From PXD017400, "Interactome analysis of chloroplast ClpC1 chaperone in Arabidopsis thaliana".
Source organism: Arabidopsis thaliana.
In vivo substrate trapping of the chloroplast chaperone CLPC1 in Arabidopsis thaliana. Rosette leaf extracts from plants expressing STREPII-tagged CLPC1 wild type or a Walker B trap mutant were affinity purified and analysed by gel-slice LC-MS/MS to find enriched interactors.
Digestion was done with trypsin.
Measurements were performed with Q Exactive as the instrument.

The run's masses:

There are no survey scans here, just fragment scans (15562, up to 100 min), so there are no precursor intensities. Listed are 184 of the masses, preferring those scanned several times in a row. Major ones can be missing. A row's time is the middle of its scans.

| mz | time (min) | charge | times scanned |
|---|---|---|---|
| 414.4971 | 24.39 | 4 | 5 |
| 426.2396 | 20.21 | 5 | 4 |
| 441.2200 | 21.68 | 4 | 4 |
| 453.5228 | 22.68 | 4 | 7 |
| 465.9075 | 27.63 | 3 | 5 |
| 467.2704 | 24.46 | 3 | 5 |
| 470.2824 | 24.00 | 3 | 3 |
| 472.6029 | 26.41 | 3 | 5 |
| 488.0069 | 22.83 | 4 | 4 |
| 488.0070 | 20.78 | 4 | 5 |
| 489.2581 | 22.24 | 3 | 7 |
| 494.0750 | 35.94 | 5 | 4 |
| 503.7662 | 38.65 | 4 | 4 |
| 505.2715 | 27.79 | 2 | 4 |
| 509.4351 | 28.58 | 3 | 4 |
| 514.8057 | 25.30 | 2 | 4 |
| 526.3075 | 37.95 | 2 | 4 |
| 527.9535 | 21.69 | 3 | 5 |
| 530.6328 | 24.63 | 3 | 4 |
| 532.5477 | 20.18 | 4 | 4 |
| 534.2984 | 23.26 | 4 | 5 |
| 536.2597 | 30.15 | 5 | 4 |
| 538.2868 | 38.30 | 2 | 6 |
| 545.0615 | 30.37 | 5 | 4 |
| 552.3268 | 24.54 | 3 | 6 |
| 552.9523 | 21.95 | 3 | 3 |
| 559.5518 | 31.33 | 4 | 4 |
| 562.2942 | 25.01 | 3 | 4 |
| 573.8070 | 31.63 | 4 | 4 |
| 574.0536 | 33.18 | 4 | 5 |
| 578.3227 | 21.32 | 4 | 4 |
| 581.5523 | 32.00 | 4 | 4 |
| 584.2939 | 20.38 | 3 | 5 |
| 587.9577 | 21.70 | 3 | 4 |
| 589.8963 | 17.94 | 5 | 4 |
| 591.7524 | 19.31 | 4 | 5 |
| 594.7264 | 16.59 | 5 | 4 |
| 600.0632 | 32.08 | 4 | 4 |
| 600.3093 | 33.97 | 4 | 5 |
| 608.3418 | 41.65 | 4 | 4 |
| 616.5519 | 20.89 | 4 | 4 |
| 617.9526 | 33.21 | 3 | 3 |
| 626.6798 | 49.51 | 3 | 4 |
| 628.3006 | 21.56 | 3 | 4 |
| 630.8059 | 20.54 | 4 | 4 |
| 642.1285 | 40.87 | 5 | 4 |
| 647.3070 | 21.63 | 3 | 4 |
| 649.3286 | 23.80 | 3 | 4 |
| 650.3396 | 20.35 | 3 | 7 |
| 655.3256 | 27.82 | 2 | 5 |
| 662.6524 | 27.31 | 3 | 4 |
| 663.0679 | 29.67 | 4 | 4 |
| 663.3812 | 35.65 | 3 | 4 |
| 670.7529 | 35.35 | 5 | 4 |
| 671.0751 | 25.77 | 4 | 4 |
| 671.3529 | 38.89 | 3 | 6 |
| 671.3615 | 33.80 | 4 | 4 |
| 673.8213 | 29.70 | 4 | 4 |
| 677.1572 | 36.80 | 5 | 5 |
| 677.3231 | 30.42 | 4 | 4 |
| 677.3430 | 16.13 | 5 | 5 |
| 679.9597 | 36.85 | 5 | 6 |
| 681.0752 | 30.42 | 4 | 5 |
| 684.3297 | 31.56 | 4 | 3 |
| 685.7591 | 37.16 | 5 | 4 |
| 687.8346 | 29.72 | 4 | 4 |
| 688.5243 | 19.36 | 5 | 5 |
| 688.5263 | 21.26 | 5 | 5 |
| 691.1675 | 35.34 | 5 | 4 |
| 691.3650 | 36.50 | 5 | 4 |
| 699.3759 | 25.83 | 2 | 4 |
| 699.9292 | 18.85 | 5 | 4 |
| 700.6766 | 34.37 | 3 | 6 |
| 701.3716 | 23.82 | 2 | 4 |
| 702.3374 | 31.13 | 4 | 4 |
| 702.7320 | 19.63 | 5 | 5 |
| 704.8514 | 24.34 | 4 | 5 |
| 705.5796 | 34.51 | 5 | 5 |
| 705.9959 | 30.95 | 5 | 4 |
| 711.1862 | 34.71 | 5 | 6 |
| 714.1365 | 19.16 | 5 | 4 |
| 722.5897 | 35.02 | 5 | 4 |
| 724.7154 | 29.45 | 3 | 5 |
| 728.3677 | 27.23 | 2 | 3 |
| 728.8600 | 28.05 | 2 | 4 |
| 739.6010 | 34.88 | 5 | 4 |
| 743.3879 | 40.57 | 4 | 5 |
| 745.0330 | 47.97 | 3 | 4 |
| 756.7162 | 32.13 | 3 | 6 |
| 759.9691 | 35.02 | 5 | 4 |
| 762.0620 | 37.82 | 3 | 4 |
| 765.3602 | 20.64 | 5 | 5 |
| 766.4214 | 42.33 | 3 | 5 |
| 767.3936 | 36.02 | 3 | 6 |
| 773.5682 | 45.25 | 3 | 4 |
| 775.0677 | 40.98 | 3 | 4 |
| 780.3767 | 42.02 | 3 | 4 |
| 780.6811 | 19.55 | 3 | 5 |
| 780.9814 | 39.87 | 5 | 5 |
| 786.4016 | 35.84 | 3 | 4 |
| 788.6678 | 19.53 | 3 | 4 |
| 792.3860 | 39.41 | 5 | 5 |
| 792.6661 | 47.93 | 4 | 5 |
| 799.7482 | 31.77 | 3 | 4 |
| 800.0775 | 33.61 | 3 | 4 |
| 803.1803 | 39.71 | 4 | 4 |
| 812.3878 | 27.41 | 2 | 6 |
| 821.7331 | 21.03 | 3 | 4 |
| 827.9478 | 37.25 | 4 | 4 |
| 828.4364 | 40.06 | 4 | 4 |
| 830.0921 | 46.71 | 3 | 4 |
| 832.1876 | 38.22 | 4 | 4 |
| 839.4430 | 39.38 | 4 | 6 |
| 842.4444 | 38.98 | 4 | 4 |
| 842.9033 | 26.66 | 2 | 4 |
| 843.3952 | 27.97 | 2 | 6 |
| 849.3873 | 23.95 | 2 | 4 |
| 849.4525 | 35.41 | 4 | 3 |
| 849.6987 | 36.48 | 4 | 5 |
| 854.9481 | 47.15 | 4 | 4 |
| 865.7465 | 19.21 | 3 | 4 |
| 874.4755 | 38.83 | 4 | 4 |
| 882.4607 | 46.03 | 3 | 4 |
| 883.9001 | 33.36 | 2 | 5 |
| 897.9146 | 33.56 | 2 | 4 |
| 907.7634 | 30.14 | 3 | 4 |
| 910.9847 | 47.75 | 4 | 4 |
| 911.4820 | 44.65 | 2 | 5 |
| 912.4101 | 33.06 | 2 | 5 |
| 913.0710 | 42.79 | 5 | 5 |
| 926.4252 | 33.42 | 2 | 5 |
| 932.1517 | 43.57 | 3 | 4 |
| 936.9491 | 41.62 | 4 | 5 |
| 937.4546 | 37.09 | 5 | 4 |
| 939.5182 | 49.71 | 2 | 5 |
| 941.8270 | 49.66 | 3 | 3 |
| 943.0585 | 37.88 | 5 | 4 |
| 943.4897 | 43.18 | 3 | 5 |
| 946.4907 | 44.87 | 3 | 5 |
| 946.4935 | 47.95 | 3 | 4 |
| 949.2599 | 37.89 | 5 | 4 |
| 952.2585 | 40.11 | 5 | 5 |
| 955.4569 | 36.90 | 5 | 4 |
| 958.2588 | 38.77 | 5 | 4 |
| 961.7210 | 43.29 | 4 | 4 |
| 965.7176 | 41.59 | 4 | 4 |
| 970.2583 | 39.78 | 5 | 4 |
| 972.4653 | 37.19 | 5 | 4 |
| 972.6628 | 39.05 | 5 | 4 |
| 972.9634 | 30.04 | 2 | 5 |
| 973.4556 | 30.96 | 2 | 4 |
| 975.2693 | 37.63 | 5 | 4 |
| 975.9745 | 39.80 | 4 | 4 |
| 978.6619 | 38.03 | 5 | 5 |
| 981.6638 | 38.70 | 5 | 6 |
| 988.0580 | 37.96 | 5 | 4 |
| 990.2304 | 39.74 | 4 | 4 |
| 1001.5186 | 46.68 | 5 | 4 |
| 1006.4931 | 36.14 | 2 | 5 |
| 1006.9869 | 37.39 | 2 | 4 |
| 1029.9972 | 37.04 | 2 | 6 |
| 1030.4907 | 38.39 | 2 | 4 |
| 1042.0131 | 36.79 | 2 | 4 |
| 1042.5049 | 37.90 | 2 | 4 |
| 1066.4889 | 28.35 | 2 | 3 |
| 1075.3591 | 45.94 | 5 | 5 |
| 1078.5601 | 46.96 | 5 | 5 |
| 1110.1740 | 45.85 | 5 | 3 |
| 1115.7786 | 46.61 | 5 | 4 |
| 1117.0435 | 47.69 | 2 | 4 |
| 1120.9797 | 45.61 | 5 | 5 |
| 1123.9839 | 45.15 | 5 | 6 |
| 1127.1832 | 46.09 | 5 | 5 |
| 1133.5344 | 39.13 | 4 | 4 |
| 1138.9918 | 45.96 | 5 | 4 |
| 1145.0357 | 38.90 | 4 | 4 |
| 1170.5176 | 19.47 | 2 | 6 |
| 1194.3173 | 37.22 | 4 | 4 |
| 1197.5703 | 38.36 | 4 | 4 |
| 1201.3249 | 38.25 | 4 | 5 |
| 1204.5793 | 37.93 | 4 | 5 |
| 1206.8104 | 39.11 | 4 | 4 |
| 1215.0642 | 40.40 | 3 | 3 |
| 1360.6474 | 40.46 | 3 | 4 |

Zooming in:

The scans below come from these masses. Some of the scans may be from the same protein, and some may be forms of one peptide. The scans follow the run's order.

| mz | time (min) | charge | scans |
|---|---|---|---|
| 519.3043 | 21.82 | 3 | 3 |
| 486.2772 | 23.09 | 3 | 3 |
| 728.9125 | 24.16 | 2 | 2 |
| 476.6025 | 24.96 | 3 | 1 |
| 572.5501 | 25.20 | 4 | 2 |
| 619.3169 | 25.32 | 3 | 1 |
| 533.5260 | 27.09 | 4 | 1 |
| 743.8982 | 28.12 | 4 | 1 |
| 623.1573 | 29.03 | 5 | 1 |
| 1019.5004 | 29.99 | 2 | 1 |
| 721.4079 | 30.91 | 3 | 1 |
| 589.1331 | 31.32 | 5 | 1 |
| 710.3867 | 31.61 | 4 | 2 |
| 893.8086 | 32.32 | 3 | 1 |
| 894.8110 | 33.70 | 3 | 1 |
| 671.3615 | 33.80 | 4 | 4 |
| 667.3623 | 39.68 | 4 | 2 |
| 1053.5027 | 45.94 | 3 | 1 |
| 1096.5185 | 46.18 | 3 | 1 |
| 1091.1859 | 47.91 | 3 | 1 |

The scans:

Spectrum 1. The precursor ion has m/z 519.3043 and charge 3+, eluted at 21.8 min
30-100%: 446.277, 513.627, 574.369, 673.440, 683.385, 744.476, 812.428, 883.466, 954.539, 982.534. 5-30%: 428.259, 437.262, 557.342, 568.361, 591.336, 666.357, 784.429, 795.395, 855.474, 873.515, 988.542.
Proposed sequence: RIIGQDEAVKAISR, 99%
Protein: Chaperone protein ClpC1, chloroplastic (CLPC1, Q9FI56)
Peak labels:
mz,ion
428.259,y4-18
437.262,y8^2
446.277,y4
513.627,p-17^3
557.342,y5-17
568.361,b5
574.369,y5
591.336,b11^2
666.357,b6-17
673.440,y6
683.385,b6
744.476,y7
784.429,a7
795.395,b7-17
812.428,b7
855.474,a8
873.515,y8
883.466,b8
954.539,a9
982.534,b9
988.542,y9

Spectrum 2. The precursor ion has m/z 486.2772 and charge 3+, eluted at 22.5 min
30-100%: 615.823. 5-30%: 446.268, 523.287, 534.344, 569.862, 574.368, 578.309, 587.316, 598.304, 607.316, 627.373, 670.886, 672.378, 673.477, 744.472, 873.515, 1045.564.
Relative to scan 1, this peptide measures about 99.08 Da lighter. Recurring here: that scan's y4, y5, y7 and y8.
Proposed sequence: IIGQD(cam)EAVKAISR, 65%; alternatively IIGQDE(cam)AVKAISR, 10%
Protein: Chaperone protein ClpC1, chloroplastic (CLPC1, Q9FI56), if the peptide is right
Peak labels (first sequence):
mz,ion
446.268,y4
523.287,y9^2
574.368,y5
578.309,y10-18^2
587.316,y10^2
607.316,y11-17^2
615.823,y11^2
744.472,y7
873.515,y8
1045.564,y9

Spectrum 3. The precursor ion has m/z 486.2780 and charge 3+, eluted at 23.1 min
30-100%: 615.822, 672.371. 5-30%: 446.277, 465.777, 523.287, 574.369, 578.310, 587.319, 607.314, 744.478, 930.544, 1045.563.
Against scan 1, this peptide measures about 99.08 Da lighter. Recurring here: scan 1's y4, y5 and y7.
Proposed sequence: IIGQDE(cam)AVKAISR, 85%
Protein: Chaperone protein ClpC1, chloroplastic (CLPC1, Q9FI56)
Peak labels:
mz,ion
446.277,y4
465.777,y8^2
523.287,y9^2
574.369,y5
578.310,y10-18^2
587.319,y10^2
607.314,y11-17^2
615.822,y11^2
672.371,y12^2
744.478,y7
930.544,y8
1045.563,y9

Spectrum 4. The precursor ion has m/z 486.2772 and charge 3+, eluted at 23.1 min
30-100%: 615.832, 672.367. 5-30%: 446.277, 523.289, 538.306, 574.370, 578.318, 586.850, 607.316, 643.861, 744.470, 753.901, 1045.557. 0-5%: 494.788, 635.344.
Proposed sequence: IIGQDE(cam)AVKAISR, 40%; alternatively IIGQD(cam)EAVKAISR, 30%
Protein: Chaperone protein ClpC1, chloroplastic (CLPC1, Q9FI56), if the peptide is right
Peak labels (first sequence):
mz,ion
446.277,y4
523.289,y9^2
574.370,y5
578.318,y10-18^2
607.316,y11-17^2
615.832,y11^2
672.367,y12^2
744.470,y7
1045.557,y9

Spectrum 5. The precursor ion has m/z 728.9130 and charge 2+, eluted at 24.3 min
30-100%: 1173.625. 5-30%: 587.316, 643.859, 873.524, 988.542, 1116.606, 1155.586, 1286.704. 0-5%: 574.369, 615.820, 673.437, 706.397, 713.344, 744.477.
Proposed sequence: no reliable match

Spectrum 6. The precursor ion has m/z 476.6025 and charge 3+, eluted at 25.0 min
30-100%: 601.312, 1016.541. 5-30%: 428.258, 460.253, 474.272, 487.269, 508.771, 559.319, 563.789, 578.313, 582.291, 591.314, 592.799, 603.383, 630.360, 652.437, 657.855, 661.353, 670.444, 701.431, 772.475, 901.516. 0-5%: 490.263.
Relative to scan 3, this peptide measures about 29.03 Da lighter. Shifted by that mass, divided by the ion's charge: scan 3's y8 to 901.516, y9 to 1016.541, y9^2 to 508.771, y11^2 to 601.312, y12^2 to 657.855.
Proposed sequence: IIGQDEAVKAIS(fo)R, 85%
Protein: Chaperone protein ClpC1, chloroplastic (CLPC1, Q9FI56)
Peak labels:
mz,ion
474.272,y4
508.771,y9^2
563.789,y10-18^2
592.799,y11-17^2
601.312,y11^2
657.855,y12^2
701.431,y6
772.475,y7
901.516,y8
1016.541,y9

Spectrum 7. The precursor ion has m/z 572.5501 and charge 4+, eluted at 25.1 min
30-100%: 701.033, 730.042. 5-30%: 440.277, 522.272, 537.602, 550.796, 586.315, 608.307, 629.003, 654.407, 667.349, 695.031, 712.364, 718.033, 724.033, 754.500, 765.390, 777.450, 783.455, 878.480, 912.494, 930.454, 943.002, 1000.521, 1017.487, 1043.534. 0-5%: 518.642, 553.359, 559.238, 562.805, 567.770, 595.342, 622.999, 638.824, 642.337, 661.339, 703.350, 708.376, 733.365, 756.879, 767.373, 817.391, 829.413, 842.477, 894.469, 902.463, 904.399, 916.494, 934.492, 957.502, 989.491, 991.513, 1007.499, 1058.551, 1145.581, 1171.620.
Proposed sequence: VSTDESDRLLKMEETLHKR, 99%
Protein: Chaperone protein ClpC1, chloroplastic (CLPC1, Q9FI56)
Peak labels:
mz,ion
440.277,y3
518.642,y12^3
522.272,y8^2
553.359,y4
586.315,y9^2
629.003,y15^3
654.407,y5
667.349,y16^3
701.033,y17^3
730.042,y18^3
777.450,y12^2
783.455,y6
817.391,b14^2
878.480,y14^2
894.469,y7-18
912.494,y7
934.492,y15-17^2
943.002,y15^2
991.513,y16-18^2
1000.521,y16^2
1043.534,y8
1171.620,y9

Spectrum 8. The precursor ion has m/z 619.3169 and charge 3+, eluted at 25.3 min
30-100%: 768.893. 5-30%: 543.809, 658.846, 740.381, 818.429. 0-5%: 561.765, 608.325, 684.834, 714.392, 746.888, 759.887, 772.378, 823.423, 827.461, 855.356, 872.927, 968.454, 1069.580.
Proposed sequence: GYVGYTEGGQLTEAVRR, 90%
Protein: Chaperone protein ClpC1, chloroplastic (CLPC1, Q9FI56) (or a close relative)
Peak labels:
mz,ion
543.809,y10^2
608.325,y11^2
658.846,y12^2
714.392,y6-17
740.381,y13^2
759.887,y14-18^2
768.893,y14^2
818.429,y15^2
827.461,y7-17
1069.580,y10-17

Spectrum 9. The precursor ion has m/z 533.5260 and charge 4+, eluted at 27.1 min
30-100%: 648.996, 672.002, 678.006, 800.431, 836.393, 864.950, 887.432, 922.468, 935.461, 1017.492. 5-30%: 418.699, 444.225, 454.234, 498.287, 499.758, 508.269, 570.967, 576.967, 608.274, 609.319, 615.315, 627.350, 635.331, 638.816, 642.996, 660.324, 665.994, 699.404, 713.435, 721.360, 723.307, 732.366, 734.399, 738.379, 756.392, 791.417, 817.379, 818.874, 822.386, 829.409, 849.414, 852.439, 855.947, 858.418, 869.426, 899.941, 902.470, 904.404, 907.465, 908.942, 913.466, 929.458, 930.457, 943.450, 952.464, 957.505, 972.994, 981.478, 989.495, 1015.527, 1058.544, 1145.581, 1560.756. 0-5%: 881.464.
Against scan 7, this peptide measures about 156.10 Da lighter. Moved by the same mass, divided by the ion's charge: scan 7's y6 to 627.350 (y5 here), y7 to 756.392 (y6 here), y8 to 887.432 (y7 here), y8^2 to 444.225 (y7^2 here), y9 to 1015.527 (y8 here).
Proposed sequence: VSTDESDRLLKMEETLHK, 99%
Protein: Chaperone protein ClpC1, chloroplastic (CLPC1, Q9FI56)
Peak labels:
mz,ion
444.225,y7^2
499.758,y8-17^2
508.269,y8^2
576.967,y14^3
615.315,y15^3
627.350,y5
648.996,y16^3
678.006,y17^3
699.404,y11^2
738.379,y6-18
756.392,y6
791.417,y13-18^2
800.431,y13^2
855.947,y14-18^2
864.950,y14^2
869.426,y7-18
887.432,y7
913.466,y15-18^2
922.468,y15^2
972.994,y16^2
1015.527,y8

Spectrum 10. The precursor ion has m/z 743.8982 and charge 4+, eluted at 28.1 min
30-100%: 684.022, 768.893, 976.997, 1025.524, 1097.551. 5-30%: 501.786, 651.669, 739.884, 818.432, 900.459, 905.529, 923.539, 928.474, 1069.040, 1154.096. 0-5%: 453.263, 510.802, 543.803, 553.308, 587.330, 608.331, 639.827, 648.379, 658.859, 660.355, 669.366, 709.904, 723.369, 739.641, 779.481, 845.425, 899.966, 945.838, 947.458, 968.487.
Relative to scan 8, the neutral mass is about 1116.63 Da heavier. Recurring here: scan 8's y10^2, y11^2, y12^2, y14^2 and y15^2.
Proposed sequence: HTVSKLIGSPPGYVGYTEGGQLTEAVRR, 99%
Protein: Chaperone protein ClpC1, chloroplastic (CLPC1, Q9FI56) (or a close relative)
Peak labels:
mz,ion
453.263,b9-18^2
501.786,b10-18^2
510.802,b10^2
543.803,y10^2
553.308,b5
608.331,y11^2
648.379,b6-18
651.669,y18^3
658.859,y12^2
660.355,b13-18^2
669.366,b13^2
684.022,y19^3
709.904,b14-18^2
739.641,p-17^4
768.893,y14^2
779.481,b7
818.432,y15^2
899.966,y16^2
905.529,b9-18
923.539,b9
928.474,y17^2
945.838,y27^3
968.487,y18-17^2
976.997,y18^2
1025.524,y19^2
1069.040,y20^2
1097.551,y21^2
1154.096,y22^2

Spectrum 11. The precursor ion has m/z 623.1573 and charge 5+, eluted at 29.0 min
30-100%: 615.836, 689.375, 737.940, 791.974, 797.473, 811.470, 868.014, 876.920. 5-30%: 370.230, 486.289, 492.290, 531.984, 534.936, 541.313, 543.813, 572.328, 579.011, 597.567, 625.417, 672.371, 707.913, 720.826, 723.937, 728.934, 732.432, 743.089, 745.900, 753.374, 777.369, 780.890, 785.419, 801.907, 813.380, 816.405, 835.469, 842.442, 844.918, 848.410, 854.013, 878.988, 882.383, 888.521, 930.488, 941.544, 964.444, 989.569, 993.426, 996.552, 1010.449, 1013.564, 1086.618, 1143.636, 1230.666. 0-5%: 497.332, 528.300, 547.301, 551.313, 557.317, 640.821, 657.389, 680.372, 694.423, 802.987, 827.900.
Proposed sequence: ARVGLKNPNRPIASFIFSGPTGVGKSELAK, 90%
Protein: Chaperone protein ClpC1, chloroplastic (CLPC1, Q9FI56) (or a close relative)
Peak labels:
mz,ion
370.230,b7^2
486.289,y10-18^2
492.290,b14^3
541.313,b15^3
543.813,y11^2
547.301,y5
572.328,y12^2
579.011,b16^3
615.836,y13^2
625.417,b6
657.389,y6-18
680.372,y14-18^2
689.375,y14^2
694.423,b13^2
728.934,b14-18^2
732.432,y7
737.940,b14^2
745.900,y15^2
811.470,b15^2
868.014,b16^2
888.521,y9
941.544,b17^2
989.569,y10
1013.564,b19^2
1086.618,y11
1143.636,y12
1230.666,y13

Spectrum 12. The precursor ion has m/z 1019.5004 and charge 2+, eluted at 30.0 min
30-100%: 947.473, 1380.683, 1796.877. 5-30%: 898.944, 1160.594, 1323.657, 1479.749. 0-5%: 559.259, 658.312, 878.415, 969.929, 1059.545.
Proposed sequence: GSPPGYVGYTEGGQLTEAVR, 90%
Protein: Chaperone protein ClpC1, chloroplastic (CLPC1, Q9FI56) (or a close relative)
Peak labels:
mz,ion
559.259,b6
658.312,b7
878.415,b9
898.944,y17^2
947.473,y18^2
1059.545,y10
1160.594,y11
1323.657,y12
1380.683,y13
1479.749,y14
1796.877,y17

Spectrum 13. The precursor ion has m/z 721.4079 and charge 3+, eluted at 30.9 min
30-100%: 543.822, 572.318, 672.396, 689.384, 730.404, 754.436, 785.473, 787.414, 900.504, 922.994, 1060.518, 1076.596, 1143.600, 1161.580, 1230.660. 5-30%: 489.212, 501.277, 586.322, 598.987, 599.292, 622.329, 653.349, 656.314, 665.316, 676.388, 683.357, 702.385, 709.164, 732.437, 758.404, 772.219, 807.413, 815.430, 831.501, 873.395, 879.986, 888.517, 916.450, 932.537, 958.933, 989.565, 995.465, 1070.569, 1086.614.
Compared with scan 11, the neutral mass is about 949.55 Da lighter. Recurring here: that scan's y7, y9, y10, y11, y12^2, y13 and y14^2.
Proposed sequence: RPIASFIFSGPTGVGKSELAK, 90%
Protein: Chaperone protein ClpC1, chloroplastic (CLPC1, Q9FI56) (or a close relative)
Peak labels:
mz,ion
501.277,b9-18^2
572.318,y12^2
689.384,y14^2
732.437,y7
785.473,b7
831.501,y8
888.517,y9
932.537,b8
989.565,y10
1076.596,b10
1086.614,y11
1230.660,y13

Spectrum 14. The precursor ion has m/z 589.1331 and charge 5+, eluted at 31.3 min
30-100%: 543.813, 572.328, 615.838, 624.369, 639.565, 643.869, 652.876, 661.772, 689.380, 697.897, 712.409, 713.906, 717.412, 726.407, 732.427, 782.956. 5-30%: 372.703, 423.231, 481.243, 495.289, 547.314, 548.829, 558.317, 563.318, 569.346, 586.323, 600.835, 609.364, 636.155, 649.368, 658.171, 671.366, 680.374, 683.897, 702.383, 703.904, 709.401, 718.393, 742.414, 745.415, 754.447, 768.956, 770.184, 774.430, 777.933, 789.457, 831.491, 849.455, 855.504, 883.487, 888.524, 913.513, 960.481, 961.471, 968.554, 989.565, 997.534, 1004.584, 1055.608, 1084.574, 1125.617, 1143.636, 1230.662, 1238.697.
Proposed sequence: (cam)-VGLKNPNRPIASFIFSGPTGVGKSELAK, 20%; alternatively VGLK(cam)NPNRPIASFIFSGPTGVGKSELAK, 20%
Protein: Chaperone protein ClpC1, chloroplastic (CLPC1, Q9FI56) (or a close relative), if the peptide is right
Peak labels (first sequence):
mz,ion
495.289,y10^2
543.813,y11^2
547.314,y5
563.318,y12-18^2
569.346,b5
572.328,y12^2
600.835,b11-17^2
609.364,b11^2
615.838,y13^2
643.869,b12-18^2
649.368,b6-17
652.876,b12^2
680.374,y14-18^2
689.380,y14^2
717.412,b13-18^2
726.407,b13^2
732.427,y7
774.430,b14-17^2
782.956,b14^2
831.491,y8
888.524,y9
989.565,y10
1125.617,y12-18
1143.636,y12
1230.662,y13

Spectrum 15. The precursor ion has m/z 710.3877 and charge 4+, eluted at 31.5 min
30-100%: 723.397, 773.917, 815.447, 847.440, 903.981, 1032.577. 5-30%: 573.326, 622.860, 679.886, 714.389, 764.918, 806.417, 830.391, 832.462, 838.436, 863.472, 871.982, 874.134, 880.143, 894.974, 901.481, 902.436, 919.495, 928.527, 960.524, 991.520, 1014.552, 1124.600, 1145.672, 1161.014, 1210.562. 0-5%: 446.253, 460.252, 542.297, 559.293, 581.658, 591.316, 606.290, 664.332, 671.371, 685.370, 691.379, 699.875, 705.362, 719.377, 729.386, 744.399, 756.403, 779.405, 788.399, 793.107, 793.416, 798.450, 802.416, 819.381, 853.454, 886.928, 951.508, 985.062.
Proposed sequence: TVDFKNTLLIM(ox)TSNVGSSVIEKGGRR, 90%
Protein: Chaperone protein ClpC1, chloroplastic (CLPC1, Q9FI56) (or a close relative)
Peak labels:
mz,ion
460.252,b8^2
573.326,b10^2
591.316,b5
622.860,y12^2
671.371,y13-17^2
679.886,y13^2
685.370,y6-17
705.362,b6
714.389,y14-18^2
723.397,y14^2
764.918,y15-18^2
773.917,y15^2
788.399,b7-18
798.450,y7-17
806.417,b7
838.436,b15-18^2
847.440,b15^2
871.982,y17-64^2
880.143,y24^3
894.974,y17-18^2
901.481,b8-18
903.981,y17^2
919.495,b8
928.527,y18-64^2
951.508,y18-18^2
960.524,y18^2
1014.552,b9-18
1032.577,b9
1124.600,y21^2
1145.672,b10

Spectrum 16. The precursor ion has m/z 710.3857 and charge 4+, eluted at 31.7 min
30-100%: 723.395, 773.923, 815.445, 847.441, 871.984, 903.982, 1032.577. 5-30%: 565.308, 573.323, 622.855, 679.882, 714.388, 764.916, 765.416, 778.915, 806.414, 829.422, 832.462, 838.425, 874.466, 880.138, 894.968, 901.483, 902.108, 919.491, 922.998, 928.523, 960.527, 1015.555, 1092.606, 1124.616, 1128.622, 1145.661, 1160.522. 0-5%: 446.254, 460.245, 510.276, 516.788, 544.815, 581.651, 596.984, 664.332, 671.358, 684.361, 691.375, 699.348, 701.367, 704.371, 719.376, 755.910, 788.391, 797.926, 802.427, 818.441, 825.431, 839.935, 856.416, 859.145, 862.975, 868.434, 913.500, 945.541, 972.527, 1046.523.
The same precursor as scan 15 and at about the same time. The peaks in common include scan 15's y12^2, y13^2, y14^2, y15^2, y17^2, y18^2, y21^2 and y24^3.
Proposed sequence: TVDFKNTLLIM(ox)TSNVGSSVIEKGGRR, 90%
Protein: Chaperone protein ClpC1, chloroplastic (CLPC1, Q9FI56) (or a close relative)
Peak labels:
mz,ion
460.245,b8^2
516.788,b9^2
544.815,y10^2
573.323,b10^2
622.855,y12^2
671.358,y13-17^2
679.882,y13^2
714.388,y14-18^2
723.395,y14^2
764.916,y15-18^2
765.416,y15-17^2
773.923,y15^2
788.391,b7-18
797.926,b14^2
806.414,b7
847.441,b15^2
871.984,y17-64^2
880.138,y24^3
894.968,y17-18^2
901.483,b8-18
903.982,y17^2
919.491,b8
928.523,y18-64^2
960.527,y18^2
1015.555,b9-17
1032.577,b9
1092.606,y21-64^2
1124.616,y21^2
1128.622,b10-17
1145.661,b10

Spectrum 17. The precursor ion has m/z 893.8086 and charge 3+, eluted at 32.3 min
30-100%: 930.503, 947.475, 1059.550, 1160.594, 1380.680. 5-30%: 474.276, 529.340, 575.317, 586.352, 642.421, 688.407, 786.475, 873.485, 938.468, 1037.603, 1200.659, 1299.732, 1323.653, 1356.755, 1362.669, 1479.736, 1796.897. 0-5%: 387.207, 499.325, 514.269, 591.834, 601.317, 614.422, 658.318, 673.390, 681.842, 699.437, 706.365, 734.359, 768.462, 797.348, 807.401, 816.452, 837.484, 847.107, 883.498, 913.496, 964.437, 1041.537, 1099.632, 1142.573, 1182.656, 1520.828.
Against scan 12, this peptide measures about 641.42 Da heavier. Recurring here: that scan's y10, y11, y12, y13, y14, y17 and y18^2. Shifted by that mass: that scan's b6 to 1200.659 (b12 here), b7 to 1299.732 (b13 here).
Proposed sequence: TVSKLIGSPPGYVGYTEGGQLTEAVR, 99%
Protein: Chaperone protein ClpC1, chloroplastic (CLPC1, Q9FI56) (or a close relative)
Peak labels:
mz,ion
474.276,y4
514.269,internal-PPGYV
529.340,b5
575.317,y5
591.834,b12-18^2
614.422,a6
642.421,b6
681.842,y13-18^2
688.407,y6
699.437,b7
768.462,b8-18
786.475,b8
816.452,y7
873.485,y8
930.503,y9
938.468,y18-18^2
947.475,y18^2
1037.603,b11
1041.537,y10-18
1059.550,y10
1142.573,y11-18
1160.594,y11
1182.656,b12-18
1200.659,b12
1299.732,b13
1323.653,y12
1356.755,b14
1362.669,y13-18
1380.680,y13
1479.736,y14
1796.897,y17

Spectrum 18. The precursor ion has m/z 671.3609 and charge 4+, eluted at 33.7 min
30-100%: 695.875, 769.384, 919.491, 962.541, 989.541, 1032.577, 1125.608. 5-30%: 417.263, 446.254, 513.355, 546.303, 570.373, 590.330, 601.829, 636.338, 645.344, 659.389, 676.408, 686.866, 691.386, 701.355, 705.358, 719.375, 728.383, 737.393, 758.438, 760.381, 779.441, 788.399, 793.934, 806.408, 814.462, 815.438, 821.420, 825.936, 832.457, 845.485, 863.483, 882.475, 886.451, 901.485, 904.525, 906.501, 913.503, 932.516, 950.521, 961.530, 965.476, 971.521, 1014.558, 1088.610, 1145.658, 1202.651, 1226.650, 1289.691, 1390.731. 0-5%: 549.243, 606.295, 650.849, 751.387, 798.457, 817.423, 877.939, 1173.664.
Against scan 16, this peptide measures about 156.10 Da lighter. Shared peaks include scan 16's b7, b8, b9 and b10. Moved by the same mass, divided by the ion's charge: scan 16's y13^2 to 601.829 (y12^2 here), y14^2 to 645.344 (y13^2 here), y15^2 to 695.875 (y14^2 here), y17^2 to 825.936 (y16^2 here), y18^2 to 882.475 (y17^2 here).
Proposed sequence: TVDFKNTLLIM(ox)TSNVGSSVIEKGGR, 99%
Protein: Chaperone protein ClpC1, chloroplastic (CLPC1, Q9FI56) (or a close relative)
Peak labels:
mz,ion
417.263,y4
546.303,y5
601.829,y12^2
636.338,y13-18^2
645.344,y13^2
659.389,y6
686.866,y14-18^2
695.875,y14^2
705.358,b6
737.393,y15-64^2
760.381,y15-18^2
769.384,y15^2
788.399,b7-18
793.934,y16-64^2
806.408,b7
817.423,y16-17^2
825.936,y16^2
845.485,y8
882.475,y17^2
901.485,b8-18
919.491,b8
932.516,y9
971.521,y10-18
989.541,y10
1014.558,b9-18
1032.577,b9
1088.610,y11
1145.658,b10
1202.651,y12
1289.691,y13
1390.731,y14

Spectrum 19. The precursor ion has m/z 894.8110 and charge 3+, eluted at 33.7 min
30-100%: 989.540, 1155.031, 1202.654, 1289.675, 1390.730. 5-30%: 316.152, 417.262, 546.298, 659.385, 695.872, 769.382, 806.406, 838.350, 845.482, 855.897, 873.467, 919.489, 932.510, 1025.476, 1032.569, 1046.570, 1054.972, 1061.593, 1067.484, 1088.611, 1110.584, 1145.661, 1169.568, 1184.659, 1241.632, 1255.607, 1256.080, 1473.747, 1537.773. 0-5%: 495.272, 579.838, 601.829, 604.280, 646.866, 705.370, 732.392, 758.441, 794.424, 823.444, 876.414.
The same neutral mass as scan 18, in a different charge state and at about the same time. Shared peaks include scan 18's y10, y11, y12, y12^2, y13, y14, y14^2 and y15^2.
Proposed sequence: TVDFKNTLLIM(ox)TSNVGSSVIEKGGR, 99%
Protein: Chaperone protein ClpC1, chloroplastic (CLPC1, Q9FI56) (or a close relative)
Peak labels:
mz,ion
316.152,b3
417.262,y4
495.272,y10^2
546.298,y5
601.829,y12^2
659.385,y6
695.872,y14^2
705.370,b6
758.441,y7
769.382,y15^2
806.406,b7
845.482,y8
873.467,y17-18^2
919.489,b8
932.510,y9
989.540,y10
1032.569,b9
1046.570,y20^2
1088.611,y11
1110.584,y21^2
1145.661,b10
1184.659,y12-18
1202.654,y12
1241.632,y23^2
1289.675,y13
1390.730,y14
1537.773,y15

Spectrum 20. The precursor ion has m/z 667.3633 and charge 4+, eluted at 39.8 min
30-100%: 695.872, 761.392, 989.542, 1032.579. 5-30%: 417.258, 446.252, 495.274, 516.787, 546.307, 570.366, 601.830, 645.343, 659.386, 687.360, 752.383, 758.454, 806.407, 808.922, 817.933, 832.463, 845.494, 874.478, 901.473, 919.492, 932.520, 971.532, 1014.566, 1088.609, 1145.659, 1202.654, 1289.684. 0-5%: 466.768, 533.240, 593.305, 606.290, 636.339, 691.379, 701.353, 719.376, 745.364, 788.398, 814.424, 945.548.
Relative to scan 19, the neutral mass is about 15.99 Da lighter. Recurring here: that scan's y9, y10, y10^2, y11, y12, y12^2, y13 and y14^2. Moved by the same mass, divided by the ion's charge: that scan's y15^2 to 761.392.
Proposed sequence: TVDFKNTLLIMTSNVGSSVIEKGGR, 99%
Protein: Chaperone protein ClpC1, chloroplastic (CLPC1, Q9FI56) (or a close relative)
Peak labels:
mz,ion
417.258,y4
466.768,y9^2
495.274,y10^2
516.787,b9^2
546.307,y5
601.830,y12^2
636.339,y13-18^2
645.343,y13^2
659.386,y6
695.872,y14^2
752.383,y15-18^2
758.454,y7
761.392,y15^2
788.398,b7-18
806.407,b7
808.922,y16-18^2
817.933,y16^2
845.494,y8
874.478,y17^2
901.473,b8-18
919.492,b8
932.520,y9
971.532,y10-18
989.542,y10
1014.566,b9-18
1032.579,b9
1088.609,y11
1145.659,b10
1202.654,y12
1289.684,y13

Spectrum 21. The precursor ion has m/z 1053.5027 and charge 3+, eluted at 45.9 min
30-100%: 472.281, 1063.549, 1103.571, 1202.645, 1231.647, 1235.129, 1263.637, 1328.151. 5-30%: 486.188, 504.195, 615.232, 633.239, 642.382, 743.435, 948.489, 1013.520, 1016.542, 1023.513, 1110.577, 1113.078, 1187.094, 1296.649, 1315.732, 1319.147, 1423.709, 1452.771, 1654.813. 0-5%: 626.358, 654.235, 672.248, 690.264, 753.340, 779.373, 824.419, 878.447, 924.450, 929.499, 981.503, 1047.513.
Proposed sequence: SETGEEGPM(ox)VTESDIQHIVSSWTGIPVEK, 98%
Protein: Chaperone protein ClpC1, chloroplastic (CLPC1, Q9FI56)
Peak labels:
mz,ion
472.281,y4
486.188,b5-18
504.195,b5
615.232,b6-18
633.239,b6
642.382,y6
672.248,b7-18
690.264,b7
743.435,y7
929.499,y8
948.489,y17^2
1016.542,y9
1047.513,p-18^3
1063.549,y19^2
1103.571,y10
1113.078,y20^2
1202.645,y11
1235.129,y22^2
1263.637,y23^2
1315.732,y12
1319.147,y24-18^2
1328.151,y24^2
1452.771,y13

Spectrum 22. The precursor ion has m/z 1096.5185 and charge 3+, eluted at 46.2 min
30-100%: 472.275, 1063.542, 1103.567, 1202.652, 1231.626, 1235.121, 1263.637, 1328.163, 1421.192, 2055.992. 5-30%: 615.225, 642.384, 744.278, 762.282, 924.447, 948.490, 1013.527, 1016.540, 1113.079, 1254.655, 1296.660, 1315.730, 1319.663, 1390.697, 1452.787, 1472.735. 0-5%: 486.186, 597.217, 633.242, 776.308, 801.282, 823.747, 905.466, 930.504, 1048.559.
Relative to scan 21, this peptide measures about 129.05 Da heavier. The peaks in common include scan 21's y12, y13, y17^2, y19^2, y20^2, y22^2, y23^2 and y24^2. Moved by the same mass: that scan's b5 to 633.242 (b6 here), b6 to 762.282 (b7 here).
Proposed sequence: ESETGEEGPM(ox)VTESDIQHIVSSWTGIPVEK, 90%
Protein: Chaperone protein ClpC1, chloroplastic (CLPC1, Q9FI56)
Peak labels:
mz,ion
472.275,y4
486.186,b5-18
615.225,b6-18
633.242,b6
642.384,y6
744.278,b7-18
762.282,b7
801.282,b8-18
948.490,y17^2
1016.540,y9
1063.542,y19^2
1103.567,y10
1113.079,y20^2
1202.652,y11
1235.121,y22^2
1263.637,y23^2
1315.730,y12
1319.663,y24-17^2
1328.163,y24^2
1421.192,y26^2
1452.787,y13

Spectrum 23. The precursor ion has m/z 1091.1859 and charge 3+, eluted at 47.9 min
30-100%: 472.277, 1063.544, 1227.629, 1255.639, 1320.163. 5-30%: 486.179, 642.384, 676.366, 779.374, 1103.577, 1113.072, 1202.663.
Relative to scan 22, this peptide measures about 16.00 Da lighter. Shared peaks include scan 22's y4, y6, y10, y19^2 and y20^2. Shifted by that mass, divided by the ion's charge: that scan's y23^2 to 1255.639, y24^2 to 1320.163.
Proposed sequence: ESETGEEGPMVTESDIQHIVSSWTGIPVEK, 90%
Protein: Chaperone protein ClpC1, chloroplastic (CLPC1, Q9FI56)
Peak labels:
mz,ion
472.277,y4
486.179,b5-18
642.384,y6
1063.544,y19^2
1103.577,y10
1113.072,y20^2
1255.639,y23^2
1320.163,y24^2

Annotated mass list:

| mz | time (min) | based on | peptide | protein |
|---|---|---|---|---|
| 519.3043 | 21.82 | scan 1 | RIIGQDEAVKAISR | CLPC1 |
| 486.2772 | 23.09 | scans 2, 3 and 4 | IIGQDE(cam)AVKAISR | CLPC1 |
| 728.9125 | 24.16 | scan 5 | unknown | - |
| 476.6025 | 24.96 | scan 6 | IIGQDEAVKAIS(fo)R | CLPC1 |
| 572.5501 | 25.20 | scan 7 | VSTDESDRLLKMEETLHKR | CLPC1 |
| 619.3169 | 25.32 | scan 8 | GYVGYTEGGQLTEAVRR | CLPC1 (or a close relative) |
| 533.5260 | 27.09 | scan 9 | VSTDESDRLLKMEETLHK | CLPC1 |
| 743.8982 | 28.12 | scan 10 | HTVSKLIGSPPGYVGYTEGGQLTEAVRR | CLPC1 (or a close relative) |
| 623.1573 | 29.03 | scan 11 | ARVGLKNPNRPIASFIFSGPTGVGKSELAK | CLPC1 (or a close relative) |
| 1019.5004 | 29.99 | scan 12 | GSPPGYVGYTEGGQLTEAVR | CLPC1 (or a close relative) |
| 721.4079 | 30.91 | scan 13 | RPIASFIFSGPTGVGKSELAK | CLPC1 (or a close relative) |
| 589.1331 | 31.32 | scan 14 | (cam)-VGLKNPNRPIASFIFSGPTGVGKSELAK (only a guess) | CLPC1 (or a close relative), if the peptide is right |
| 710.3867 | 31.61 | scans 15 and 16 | TVDFKNTLLIM(ox)TSNVGSSVIEKGGRR | CLPC1 (or a close relative) |
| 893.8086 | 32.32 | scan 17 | TVSKLIGSPPGYVGYTEGGQLTEAVR | CLPC1 (or a close relative) |
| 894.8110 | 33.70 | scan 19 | TVDFKNTLLIM(ox)TSNVGSSVIEKGGR | CLPC1 (or a close relative) |
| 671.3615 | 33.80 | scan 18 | TVDFKNTLLIM(ox)TSNVGSSVIEKGGR | CLPC1 (or a close relative) |
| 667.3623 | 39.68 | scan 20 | TVDFKNTLLIMTSNVGSSVIEKGGR | CLPC1 (or a close relative) |
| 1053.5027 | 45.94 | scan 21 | SETGEEGPM(ox)VTESDIQHIVSSWTGIPVEK | CLPC1 |
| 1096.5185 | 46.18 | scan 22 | ESETGEEGPM(ox)VTESDIQHIVSSWTGIPVEK | CLPC1 |
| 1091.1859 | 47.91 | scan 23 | ESETGEEGPMVTESDIQHIVSSWTGIPVEK | CLPC1 |

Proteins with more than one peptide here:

- Scans 1, 3, 6, 7, 8, 9, 10, 11, 12, 13, 15, 16, 17, 18, 19, 20, 21, 22 and 23: 14 peptides of Chaperone protein ClpC1, chloroplastic (CLPC1, Q9FI56). These scans cover residues 561-622, 627-656, 681-708 and 746-771 of its 929 residues. 8 of the peptides could also come from a close relative. Scans 2, 4 and 14 may belong here too.